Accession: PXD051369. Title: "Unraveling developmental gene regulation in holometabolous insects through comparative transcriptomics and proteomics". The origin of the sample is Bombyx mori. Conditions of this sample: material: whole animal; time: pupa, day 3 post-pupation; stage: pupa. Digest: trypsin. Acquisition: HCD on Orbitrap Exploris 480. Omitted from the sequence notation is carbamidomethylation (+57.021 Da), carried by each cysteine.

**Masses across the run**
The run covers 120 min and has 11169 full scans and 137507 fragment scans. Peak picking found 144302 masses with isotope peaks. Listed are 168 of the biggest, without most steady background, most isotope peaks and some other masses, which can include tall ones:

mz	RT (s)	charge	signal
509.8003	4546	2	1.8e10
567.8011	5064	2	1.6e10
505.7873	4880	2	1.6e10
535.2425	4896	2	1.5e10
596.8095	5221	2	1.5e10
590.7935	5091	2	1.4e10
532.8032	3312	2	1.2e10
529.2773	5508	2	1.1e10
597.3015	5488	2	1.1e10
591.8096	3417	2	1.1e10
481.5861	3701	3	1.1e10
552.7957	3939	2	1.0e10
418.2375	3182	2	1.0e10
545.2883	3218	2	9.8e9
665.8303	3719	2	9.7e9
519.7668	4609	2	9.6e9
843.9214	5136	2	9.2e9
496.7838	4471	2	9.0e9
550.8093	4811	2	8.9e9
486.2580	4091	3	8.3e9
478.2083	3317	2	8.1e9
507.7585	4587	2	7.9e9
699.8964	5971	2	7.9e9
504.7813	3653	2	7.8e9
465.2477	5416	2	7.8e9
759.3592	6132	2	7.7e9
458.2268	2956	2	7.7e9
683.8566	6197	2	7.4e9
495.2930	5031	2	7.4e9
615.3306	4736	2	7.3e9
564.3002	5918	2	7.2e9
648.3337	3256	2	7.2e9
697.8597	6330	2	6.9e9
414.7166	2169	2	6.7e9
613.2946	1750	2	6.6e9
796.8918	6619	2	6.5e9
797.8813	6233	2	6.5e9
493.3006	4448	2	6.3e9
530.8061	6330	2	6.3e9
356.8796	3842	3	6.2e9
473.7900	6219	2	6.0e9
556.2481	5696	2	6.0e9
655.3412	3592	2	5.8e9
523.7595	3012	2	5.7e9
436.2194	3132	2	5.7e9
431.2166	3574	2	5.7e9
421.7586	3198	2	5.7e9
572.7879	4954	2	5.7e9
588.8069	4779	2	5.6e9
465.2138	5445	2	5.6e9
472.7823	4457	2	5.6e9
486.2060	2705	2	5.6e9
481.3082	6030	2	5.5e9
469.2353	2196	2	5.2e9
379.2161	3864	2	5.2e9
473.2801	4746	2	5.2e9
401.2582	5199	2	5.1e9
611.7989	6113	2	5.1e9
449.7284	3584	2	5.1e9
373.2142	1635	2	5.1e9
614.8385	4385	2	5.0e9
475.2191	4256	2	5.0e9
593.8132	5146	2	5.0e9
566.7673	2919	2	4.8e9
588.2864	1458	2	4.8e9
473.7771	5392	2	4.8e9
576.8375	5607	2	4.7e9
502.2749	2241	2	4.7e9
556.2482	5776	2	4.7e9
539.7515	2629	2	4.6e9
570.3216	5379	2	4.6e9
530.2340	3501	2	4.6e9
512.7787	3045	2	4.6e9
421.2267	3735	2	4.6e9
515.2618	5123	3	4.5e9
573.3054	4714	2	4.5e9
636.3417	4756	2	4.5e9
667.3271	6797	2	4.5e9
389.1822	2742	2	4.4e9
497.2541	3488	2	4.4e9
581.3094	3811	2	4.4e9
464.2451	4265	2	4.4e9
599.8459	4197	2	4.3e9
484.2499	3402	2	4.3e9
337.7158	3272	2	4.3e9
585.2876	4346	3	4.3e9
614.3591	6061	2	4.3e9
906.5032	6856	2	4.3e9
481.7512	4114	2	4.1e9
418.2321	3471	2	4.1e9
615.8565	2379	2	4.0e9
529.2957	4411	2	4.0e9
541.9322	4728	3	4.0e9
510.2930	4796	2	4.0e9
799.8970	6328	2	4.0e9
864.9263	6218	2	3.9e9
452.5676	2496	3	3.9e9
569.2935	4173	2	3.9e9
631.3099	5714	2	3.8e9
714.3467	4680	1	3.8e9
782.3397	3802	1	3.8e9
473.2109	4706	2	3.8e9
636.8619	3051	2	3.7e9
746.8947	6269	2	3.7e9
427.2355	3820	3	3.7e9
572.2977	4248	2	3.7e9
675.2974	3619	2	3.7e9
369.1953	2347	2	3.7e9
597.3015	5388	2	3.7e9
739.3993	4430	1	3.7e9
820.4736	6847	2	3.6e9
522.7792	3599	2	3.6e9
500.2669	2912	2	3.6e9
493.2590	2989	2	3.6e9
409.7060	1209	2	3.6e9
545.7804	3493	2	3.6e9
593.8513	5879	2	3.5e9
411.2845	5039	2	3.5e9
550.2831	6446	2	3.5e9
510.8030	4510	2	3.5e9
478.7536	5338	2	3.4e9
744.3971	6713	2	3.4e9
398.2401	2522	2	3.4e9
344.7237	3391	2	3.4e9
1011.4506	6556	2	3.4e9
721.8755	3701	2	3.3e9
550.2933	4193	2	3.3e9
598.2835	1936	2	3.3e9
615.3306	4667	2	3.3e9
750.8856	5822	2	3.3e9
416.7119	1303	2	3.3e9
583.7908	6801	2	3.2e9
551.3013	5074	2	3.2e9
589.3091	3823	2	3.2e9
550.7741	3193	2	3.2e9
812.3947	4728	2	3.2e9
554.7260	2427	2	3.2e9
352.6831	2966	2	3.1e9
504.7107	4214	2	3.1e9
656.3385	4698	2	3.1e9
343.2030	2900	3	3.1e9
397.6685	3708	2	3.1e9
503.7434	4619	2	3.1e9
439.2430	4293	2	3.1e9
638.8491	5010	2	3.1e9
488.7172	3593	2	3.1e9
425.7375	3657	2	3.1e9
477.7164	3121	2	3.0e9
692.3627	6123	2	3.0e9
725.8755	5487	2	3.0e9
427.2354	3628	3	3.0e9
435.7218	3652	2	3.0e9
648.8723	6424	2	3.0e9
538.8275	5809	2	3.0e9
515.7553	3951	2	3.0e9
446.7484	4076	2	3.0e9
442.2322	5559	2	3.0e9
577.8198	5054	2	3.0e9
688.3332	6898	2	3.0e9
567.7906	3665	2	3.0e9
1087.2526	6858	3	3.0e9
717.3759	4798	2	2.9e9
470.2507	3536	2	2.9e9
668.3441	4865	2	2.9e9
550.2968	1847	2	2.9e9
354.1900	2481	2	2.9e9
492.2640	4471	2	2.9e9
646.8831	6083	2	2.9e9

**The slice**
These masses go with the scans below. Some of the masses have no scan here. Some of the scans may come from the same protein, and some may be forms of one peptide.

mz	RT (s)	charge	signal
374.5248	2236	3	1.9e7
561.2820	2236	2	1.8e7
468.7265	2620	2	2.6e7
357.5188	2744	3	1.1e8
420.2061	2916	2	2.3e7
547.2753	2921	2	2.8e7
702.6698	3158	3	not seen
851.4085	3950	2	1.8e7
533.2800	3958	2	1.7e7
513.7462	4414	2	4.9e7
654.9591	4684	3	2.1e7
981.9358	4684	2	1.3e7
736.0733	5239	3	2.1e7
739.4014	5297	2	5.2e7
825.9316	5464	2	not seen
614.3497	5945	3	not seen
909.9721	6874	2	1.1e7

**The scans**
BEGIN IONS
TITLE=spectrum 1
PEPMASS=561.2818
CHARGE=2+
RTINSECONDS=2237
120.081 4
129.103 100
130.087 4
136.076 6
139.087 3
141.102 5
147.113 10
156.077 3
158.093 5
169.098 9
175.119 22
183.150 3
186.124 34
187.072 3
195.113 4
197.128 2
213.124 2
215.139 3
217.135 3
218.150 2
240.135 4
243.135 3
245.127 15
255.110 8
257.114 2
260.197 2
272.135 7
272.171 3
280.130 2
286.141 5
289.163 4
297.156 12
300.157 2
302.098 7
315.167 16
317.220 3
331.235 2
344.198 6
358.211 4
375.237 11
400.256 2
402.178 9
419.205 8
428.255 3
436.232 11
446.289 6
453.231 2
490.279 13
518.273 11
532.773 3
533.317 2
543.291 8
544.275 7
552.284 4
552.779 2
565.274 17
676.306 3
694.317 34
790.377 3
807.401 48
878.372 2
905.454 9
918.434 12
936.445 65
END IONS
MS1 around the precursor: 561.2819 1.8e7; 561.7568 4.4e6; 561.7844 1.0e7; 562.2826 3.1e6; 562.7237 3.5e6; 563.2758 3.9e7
First choice: GKELEEFNR - 99%
From: Beta-ureidopropionase (101737692, A0A8R1WJ61)
Fragment assignments:
936.45,y7
807.40,y6
186.12,b2
694.32,y5
175.12,y1
565.27,y4
315.17,b3
297.16,b3-H2O
918.43,y7-H2O
436.23,y3
169.10,b2-NH3
419.21,y3-NH3
272.14,y2-NH3
158.09,y1-NH3
120.08,imm F
552.28,precursor-H2O(2+)
289.16,y2
215.14,internal EL-CO
676.31,y5-H2O
428.26,b4
532.77,y8(2+)
790.38,y6-NH3
243.14,internal EL
400.26,a4

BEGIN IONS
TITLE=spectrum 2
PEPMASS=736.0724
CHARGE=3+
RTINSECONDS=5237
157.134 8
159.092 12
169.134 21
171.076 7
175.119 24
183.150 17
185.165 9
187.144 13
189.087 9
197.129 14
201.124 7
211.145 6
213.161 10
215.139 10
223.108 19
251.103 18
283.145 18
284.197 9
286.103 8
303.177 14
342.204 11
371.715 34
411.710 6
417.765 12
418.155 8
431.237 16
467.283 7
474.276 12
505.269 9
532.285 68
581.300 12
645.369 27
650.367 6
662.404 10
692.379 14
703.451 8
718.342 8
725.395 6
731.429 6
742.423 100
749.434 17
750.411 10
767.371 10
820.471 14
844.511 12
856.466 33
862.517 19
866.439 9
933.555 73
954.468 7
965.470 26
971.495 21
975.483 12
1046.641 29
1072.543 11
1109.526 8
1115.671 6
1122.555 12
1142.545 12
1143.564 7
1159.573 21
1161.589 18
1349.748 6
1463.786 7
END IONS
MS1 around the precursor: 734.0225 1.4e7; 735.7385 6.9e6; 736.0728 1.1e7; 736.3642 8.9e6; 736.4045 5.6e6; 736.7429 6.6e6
First choice: LGLIQHSIAISTDNPITQQR via the M+1 peak - 99%
From: Beta-ureidopropionase (101737692, A0A8R1WJ61)
Fragment assignments:
742.42,y6
933.56,b9
532.29,y4
371.72,y6(2+)
856.47,y7
1046.64,b10
645.37,y5
175.12,y1
971.50,y8
1159.57,y10
862.52,b8
183.15,internal PI-CO
749.43,b7
431.24,y3
197.13,internal IT-H2O
303.18,y2
187.14,internal IT-CO
1142.55,y10-NH3
844.51,b8-H2O
1072.54,y9
215.14,internal IT
662.40,b6
189.09,internal ST
284.20,b3
418.16,internal STDN
467.28,b9(2+)
171.08,internal ST-H2O
1463.79,b14
954.47,y8-NH3
201.12,internal SI
211.15,internal PI
1349.75,b13
731.43,b7-H2O
725.40,y6-NH3

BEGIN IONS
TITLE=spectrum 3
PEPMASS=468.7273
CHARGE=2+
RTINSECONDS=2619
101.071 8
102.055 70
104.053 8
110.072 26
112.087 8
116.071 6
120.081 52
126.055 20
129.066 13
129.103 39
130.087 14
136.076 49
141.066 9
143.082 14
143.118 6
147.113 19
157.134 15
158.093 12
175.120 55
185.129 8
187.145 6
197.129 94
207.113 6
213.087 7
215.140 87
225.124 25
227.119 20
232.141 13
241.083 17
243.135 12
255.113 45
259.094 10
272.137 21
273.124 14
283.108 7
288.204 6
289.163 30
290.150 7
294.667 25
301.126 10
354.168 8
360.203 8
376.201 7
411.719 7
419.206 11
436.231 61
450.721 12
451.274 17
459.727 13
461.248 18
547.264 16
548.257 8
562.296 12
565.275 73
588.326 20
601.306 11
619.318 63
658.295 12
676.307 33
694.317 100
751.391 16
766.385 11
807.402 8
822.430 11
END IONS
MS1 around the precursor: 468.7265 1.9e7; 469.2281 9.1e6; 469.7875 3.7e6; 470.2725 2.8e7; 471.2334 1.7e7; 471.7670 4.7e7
Compared with scan 1, the neutral mass is about 185.11 Da lighter. The peaks in common include that scan's y1, y2, y3, y4, y5 and y6.
First choice: ELEEFNR - 99%
From: Beta-ureidopropionase (101737692, A0A8R1WJ61)
Fragment assignments:
694.32,y5
215.14,a2
565.28,y4
102.06,a1
436.23,y3
175.12,y1
120.08,imm F
676.31,y5-H2O
289.16,y2
225.12,b2-H2O
272.14,y2-NH3
241.08,internal EE-H2O
547.26,y4-H2O
243.14,b2
158.09,y1-NH3
419.21,y3-NH3
259.09,internal EE
807.40,y6
112.09,imm R-NH3
354.17,b3-H2O

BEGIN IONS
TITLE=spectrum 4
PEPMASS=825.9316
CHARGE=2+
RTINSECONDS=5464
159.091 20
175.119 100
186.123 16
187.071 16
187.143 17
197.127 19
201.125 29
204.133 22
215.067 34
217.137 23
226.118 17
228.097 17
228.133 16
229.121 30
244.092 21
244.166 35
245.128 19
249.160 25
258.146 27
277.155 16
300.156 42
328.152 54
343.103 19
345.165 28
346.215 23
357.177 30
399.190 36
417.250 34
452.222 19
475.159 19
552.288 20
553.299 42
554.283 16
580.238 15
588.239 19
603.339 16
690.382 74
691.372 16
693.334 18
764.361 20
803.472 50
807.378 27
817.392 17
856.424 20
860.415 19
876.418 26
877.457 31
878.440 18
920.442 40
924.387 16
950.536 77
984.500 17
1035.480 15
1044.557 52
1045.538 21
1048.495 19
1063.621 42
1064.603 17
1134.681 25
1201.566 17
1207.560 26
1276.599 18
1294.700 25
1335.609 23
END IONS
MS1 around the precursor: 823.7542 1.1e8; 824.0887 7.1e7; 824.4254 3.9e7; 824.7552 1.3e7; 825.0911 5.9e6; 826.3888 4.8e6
First choice: IDQCALFISSVAAQK - 99%
From: Beta-ureidopropionase (101737692, A0A8R1WJ61)
Fragment assignments:
950.54,y9
690.38,y7
803.47,y8
1063.62,y10
417.25,y4
357.18,b3
229.12,b2
201.13,a2
258.15,y2-NH3
1134.68,y11
1294.70,y12
346.22,y3
1048.50,b9
588.24,b5
603.34,y6

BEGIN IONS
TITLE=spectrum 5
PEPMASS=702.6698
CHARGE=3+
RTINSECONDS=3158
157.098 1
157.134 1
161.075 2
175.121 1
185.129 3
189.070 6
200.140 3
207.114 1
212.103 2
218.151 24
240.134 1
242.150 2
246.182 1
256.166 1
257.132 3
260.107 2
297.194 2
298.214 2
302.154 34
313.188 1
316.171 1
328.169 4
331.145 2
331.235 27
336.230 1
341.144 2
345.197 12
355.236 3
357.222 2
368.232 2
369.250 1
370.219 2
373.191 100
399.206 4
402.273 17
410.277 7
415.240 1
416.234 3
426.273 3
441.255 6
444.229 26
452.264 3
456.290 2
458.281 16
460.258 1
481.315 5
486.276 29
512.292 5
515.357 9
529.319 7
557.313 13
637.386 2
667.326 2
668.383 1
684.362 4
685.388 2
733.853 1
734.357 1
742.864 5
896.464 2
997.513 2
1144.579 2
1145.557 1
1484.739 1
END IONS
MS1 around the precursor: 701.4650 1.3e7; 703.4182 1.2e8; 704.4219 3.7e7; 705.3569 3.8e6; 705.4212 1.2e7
First choice: VGTESFPNEFTSGDGKPAHK via the M+1 peak - 90%
From: Beta-ureidopropionase (101737692, A0A8R1WJ61)
Fragment assignments:
742.86,y14(2+)
452.26,y4
896.46,y9
997.51,y10
1144.58,y11
637.39,y6
734.36,y14-NH3(2+)
733.85,y14-H2O(2+)
157.10,b2
240.13,b3-H2O

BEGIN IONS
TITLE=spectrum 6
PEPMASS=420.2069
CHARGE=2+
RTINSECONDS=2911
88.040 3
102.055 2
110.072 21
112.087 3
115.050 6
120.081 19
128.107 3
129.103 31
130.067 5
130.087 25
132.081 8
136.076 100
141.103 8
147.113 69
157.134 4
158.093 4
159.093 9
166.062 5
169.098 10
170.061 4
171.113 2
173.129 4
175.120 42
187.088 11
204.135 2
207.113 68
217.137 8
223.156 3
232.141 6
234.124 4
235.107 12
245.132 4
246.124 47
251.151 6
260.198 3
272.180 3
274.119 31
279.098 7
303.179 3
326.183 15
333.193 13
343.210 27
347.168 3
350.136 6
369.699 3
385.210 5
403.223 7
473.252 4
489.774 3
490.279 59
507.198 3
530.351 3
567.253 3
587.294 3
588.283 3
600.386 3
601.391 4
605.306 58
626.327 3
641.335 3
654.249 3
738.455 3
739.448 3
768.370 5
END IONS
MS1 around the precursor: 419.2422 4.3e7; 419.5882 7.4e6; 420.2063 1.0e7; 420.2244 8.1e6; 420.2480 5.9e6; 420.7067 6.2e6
First choice: AYDFPAR - 85%
From: Beta-ureidopropionase (101737692, A0A8R1WJ61)
Fragment assignments:
136.08,imm Y
207.11,a2
490.28,y4
605.31,y5
175.12,y1
343.21,y3
120.08,imm F
326.18,y3-NH3
235.11,b2
169.10,internal PA
141.10,internal PA-CO
279.10,internal YD
350.14,b3
768.37,y6
158.09,y1-NH3
473.25,y4-NH3
245.13,internal FP
88.04,imm D
112.09,imm R-NH3
587.29,y5-H2O
588.28,y5-NH3

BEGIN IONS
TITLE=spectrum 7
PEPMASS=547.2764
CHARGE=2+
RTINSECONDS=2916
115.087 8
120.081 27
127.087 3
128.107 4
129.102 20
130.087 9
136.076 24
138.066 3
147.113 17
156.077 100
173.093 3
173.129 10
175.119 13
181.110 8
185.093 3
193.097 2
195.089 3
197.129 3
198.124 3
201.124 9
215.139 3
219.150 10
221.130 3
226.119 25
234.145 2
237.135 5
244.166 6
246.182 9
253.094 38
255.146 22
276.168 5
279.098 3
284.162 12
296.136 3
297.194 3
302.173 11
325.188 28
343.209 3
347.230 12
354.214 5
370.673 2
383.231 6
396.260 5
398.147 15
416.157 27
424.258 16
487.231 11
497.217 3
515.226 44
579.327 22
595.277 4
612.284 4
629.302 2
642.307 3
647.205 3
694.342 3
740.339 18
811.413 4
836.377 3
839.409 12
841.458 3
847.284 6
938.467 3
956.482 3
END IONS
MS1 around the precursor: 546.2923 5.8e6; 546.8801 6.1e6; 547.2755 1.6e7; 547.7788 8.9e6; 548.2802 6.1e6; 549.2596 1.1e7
First choice: HDYVPQVVH - 99%
From: Beta-ureidopropionase (101737692, A0A8R1WJ61)
Fragment assignments:
156.08,y1
515.23,b4
253.09,b2
325.19,internal VPQ
416.16,b3
226.12,internal PQ
136.08,imm Y
579.33,y5
255.15,y2
740.34,b6
424.26,internal VPQV
398.15,b3-H2O
839.41,b7
487.23,a4
237.14,y2-H2O
354.21,y3
811.41,a7
612.28,b5
279.10,internal DY
198.12,internal PQ-CO
197.13,internal VP
938.47,b8
138.07,y1-H2O
497.22,b4-H2O
956.48,y8
841.46,y7
370.67,b6(2+)

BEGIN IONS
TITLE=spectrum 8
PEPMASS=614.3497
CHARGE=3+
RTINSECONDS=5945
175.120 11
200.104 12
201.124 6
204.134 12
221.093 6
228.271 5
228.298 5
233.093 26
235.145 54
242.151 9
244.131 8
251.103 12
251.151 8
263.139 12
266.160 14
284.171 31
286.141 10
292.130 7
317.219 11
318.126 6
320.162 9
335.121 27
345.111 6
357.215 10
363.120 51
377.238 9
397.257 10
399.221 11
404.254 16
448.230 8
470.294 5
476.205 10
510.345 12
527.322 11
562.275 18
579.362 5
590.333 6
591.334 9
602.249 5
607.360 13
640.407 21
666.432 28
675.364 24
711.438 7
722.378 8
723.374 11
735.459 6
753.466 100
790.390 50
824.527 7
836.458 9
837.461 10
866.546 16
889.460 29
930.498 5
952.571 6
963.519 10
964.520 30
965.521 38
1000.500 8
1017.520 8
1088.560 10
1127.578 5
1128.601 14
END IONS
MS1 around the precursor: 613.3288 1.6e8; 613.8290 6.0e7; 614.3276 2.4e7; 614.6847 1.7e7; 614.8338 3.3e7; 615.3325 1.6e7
First choice: IKDGLLIAQVDLNLCR - 99%
From: Beta-ureidopropionase (101737692, A0A8R1WJ61)
Fragment assignments:
790.39,y6
889.46,y7
675.36,y5
640.41,b6
562.28,y4
404.25,b8-NH3(2+)
175.12,y1
527.32,b5
1088.56,y9
286.14,internal DGL
357.22,b3
1000.50,y8-NH3
448.23,y3
1017.52,y8
824.53,b8
318.13,y2-NH3

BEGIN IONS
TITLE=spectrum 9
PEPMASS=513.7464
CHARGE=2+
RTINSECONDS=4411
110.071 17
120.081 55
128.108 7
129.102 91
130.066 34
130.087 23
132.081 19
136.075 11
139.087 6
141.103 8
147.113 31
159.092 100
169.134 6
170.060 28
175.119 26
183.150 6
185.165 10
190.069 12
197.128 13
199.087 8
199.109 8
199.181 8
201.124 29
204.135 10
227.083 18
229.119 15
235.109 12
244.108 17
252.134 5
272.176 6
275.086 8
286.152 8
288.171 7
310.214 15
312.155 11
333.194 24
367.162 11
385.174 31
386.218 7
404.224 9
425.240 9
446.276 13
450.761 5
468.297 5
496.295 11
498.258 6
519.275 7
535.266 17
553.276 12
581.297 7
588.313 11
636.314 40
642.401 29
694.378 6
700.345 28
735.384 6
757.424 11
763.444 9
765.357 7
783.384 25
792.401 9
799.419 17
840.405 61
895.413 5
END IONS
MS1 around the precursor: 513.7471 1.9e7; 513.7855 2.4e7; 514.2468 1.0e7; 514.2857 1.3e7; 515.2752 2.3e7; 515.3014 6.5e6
First choice: WGFTMTQR - 99%
From: Beta-ureidopropionase (101737692, A0A8R1WJ61)
Fragment assignments:
159.09,imm W
840.41,y7
120.08,imm F
636.31,y5
175.12,y1
783.38,y6
244.11,b2
535.27,y4
404.22,y3
286.15,y2-NH3
386.22,y3-H2O

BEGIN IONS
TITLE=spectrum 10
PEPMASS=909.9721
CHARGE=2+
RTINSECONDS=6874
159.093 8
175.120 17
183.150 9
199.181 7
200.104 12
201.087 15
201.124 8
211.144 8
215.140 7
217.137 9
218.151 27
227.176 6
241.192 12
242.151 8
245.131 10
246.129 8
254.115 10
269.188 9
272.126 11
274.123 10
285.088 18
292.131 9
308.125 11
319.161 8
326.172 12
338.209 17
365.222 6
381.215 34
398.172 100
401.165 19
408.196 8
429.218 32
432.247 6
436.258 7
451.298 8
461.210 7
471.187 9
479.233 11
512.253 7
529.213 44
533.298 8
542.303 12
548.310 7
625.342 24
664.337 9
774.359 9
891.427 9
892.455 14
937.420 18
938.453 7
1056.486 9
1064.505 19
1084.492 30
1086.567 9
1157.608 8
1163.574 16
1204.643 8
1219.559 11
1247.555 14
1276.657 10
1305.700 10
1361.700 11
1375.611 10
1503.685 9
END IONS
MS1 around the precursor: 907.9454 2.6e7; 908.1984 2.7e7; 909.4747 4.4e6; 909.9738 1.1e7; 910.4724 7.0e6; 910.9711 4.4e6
First choice: (ac)-ASAELTSLDEVISNSLK - 90%
From: Beta-ureidopropionase (101737692, A0A8R1WJ61)
Fragment assignments:
401.17,b4
201.09,b2
272.13,b3
254.12,b3-H2O
1305.70,y12
1204.64,y11
548.31,y5

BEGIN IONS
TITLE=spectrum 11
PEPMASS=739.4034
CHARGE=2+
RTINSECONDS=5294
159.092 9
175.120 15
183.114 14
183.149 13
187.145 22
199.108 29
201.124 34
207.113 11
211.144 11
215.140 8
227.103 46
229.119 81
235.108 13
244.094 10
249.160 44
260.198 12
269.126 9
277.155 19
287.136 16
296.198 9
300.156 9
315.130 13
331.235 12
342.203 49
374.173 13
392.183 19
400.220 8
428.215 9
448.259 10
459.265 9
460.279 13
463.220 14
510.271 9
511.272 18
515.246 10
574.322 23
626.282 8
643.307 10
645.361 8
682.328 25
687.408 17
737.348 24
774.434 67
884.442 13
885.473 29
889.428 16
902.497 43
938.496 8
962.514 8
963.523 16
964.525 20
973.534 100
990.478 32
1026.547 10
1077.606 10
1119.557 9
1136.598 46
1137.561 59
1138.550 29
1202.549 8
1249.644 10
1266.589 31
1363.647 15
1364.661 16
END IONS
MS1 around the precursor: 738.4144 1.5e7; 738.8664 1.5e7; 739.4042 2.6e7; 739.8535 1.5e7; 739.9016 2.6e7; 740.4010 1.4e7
First choice: LDLYAQSLNEAIK - 99%
From: Beta-ureidopropionase (101737692, A0A8R1WJ61)
Fragment assignments:
973.53,y9
229.12,b2
774.43,y7
342.20,b3
1136.60,y10
902.50,y8
201.12,a2
885.47,y8-NH3
574.32,y5
392.18,internal DLY
687.41,y6
287.14,internal AQS
463.22,internal DLYA
315.13,internal NEA
460.28,y4
331.24,y3
260.20,y2
269.13,internal AQS-H2O
428.22,internal LNEA
400.22,internal AQSL

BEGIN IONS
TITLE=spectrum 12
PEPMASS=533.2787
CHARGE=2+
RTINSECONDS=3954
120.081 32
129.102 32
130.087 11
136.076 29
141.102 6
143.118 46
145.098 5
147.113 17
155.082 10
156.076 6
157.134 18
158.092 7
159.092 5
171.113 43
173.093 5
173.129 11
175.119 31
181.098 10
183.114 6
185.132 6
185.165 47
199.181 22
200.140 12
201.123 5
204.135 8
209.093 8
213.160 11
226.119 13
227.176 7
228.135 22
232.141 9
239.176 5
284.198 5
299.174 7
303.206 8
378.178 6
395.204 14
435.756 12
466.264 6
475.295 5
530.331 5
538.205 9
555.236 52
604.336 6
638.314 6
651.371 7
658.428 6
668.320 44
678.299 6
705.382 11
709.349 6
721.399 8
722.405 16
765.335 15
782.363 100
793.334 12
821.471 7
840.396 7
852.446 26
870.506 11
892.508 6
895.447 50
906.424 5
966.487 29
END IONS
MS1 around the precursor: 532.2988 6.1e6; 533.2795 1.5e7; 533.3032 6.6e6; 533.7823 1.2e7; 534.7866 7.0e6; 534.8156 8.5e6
First choice: VAINICYGR - 99%
From: Beta-ureidopropionase (101737692, A0A8R1WJ61)
Fragment assignments:
782.36,y6
555.24,y4
895.45,y7
143.12,a2
668.32,y5
171.11,b2
175.12,y1
966.49,y8
136.08,imm Y
228.14,internal IN
765.34,y6-NH3
395.20,y3
200.14,internal IN-CO
538.21,y4-NH3
232.14,y2
299.17,internal AIN
158.09,y1-NH3
378.18,y3-NH3
284.20,b3

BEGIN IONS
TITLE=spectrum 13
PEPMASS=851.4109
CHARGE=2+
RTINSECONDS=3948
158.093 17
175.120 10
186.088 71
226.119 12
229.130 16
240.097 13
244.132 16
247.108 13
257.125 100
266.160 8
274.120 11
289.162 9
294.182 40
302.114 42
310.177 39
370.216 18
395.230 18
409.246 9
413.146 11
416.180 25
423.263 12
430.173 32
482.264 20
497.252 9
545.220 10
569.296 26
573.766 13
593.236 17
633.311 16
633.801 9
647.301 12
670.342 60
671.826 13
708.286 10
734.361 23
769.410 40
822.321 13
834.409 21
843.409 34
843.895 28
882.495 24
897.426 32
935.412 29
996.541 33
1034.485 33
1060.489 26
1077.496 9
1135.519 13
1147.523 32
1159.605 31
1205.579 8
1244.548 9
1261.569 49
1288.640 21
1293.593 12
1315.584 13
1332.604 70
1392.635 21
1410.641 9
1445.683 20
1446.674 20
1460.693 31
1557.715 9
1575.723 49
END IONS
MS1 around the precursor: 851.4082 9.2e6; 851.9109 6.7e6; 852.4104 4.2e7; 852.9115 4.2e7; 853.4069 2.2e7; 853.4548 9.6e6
First choice: NAAIANSYYTCAINR - 90%
From: Beta-ureidopropionase (101737692, A0A8R1WJ61)
Fragment assignments:
257.13,b3
186.09,b2
1332.60,y11
1261.57,y10
897.43,y7
1147.52,y9
1060.49,y8
734.36,y6
1445.68,y12
158.09,a2
633.31,y5
229.13,a3
1315.58,y11-NH3
240.10,b3-NH3
175.12,y1
289.16,y2
1244.55,y10-NH3

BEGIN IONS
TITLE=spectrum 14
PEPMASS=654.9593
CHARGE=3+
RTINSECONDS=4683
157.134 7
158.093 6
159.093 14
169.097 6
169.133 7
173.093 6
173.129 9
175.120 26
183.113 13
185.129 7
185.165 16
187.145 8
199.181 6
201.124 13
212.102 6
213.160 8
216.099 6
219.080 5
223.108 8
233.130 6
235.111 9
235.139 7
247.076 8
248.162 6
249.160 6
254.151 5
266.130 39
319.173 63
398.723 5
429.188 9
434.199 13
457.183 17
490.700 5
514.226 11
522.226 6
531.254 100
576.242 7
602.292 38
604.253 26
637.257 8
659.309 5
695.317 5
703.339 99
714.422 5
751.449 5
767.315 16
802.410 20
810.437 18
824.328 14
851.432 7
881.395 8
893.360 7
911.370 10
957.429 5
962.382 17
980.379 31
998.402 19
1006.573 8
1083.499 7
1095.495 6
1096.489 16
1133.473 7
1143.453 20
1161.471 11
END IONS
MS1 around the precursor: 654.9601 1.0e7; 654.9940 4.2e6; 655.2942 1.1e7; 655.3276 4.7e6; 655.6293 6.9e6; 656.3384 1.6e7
First choice: DFGHFYGSSYVTAPDGSR - 99%
From: Beta-ureidopropionase (101737692, A0A8R1WJ61)
Fragment assignments:
531.25,y5
703.34,y7
319.17,y3
266.13,y5(2+)
602.29,y6
175.12,y1
604.25,b5
802.41,y8
1143.45,b10-H2O
998.40,b9
457.18,b4
767.32,b6
183.11,internal VT-H2O
434.20,y4
201.12,internal VT
1161.47,b10
514.23,y5-NH3
911.37,b8
429.19,a4
235.11,a2
173.13,internal VT-CO
893.36,b8-H2O
1133.47,a10
173.09,internal TA
158.09,y1-NH3
169.10,internal AP
490.70,b9-H2O(2+)

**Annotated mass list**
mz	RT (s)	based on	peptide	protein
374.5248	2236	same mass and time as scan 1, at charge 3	GKELEEFNR	Beta-ureidopropionase (A0A8R1WJ61)
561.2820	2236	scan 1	GKELEEFNR	Beta-ureidopropionase (A0A8R1WJ61)
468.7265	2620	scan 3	ELEEFNR	Beta-ureidopropionase (A0A8R1WJ61)
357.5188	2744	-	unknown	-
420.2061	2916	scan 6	AYDFPAR	Beta-ureidopropionase (A0A8R1WJ61)
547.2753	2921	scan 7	HDYVPQVVH	Beta-ureidopropionase (A0A8R1WJ61)
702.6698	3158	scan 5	VGTESFPNEFTSGDGKPAHK via the M+1 peak	Beta-ureidopropionase (A0A8R1WJ61)
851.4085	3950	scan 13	NAAIANSYYTCAINR	Beta-ureidopropionase (A0A8R1WJ61)
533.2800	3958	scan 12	VAINICYGR	Beta-ureidopropionase (A0A8R1WJ61)
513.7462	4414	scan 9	WGFTMTQR	Beta-ureidopropionase (A0A8R1WJ61)
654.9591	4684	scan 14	DFGHFYGSSYVTAPDGSR	Beta-ureidopropionase (A0A8R1WJ61)
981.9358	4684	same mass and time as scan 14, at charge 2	DFGHFYGSSYVTAPDGSR	Beta-ureidopropionase (A0A8R1WJ61)
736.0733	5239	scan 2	LGLIQHSIAISTDNPITQQR via the M+1 peak	Beta-ureidopropionase (A0A8R1WJ61)
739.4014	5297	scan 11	LDLYAQSLNEAIK	Beta-ureidopropionase (A0A8R1WJ61)
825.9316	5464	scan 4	IDQCALFISSVAAQK	Beta-ureidopropionase (A0A8R1WJ61)
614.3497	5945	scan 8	IKDGLLIAQVDLNLCR	Beta-ureidopropionase (A0A8R1WJ61)
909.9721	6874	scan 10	(ac)-ASAELTSLDEVISNSLK	Beta-ureidopropionase (A0A8R1WJ61)

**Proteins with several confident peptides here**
- Scans 1, 2, 3, 4, 5, 6, 7, 8, 9, 10, 11, 12, 13 and 14: 14 peptides of Beta-ureidopropionase (101737692, A0A8R1WJ61). These scans cover residues 2-27, 33-47, 57-63, 75-94, 229-237, 275-327, 334-349 and 355-384 of its 385 residues.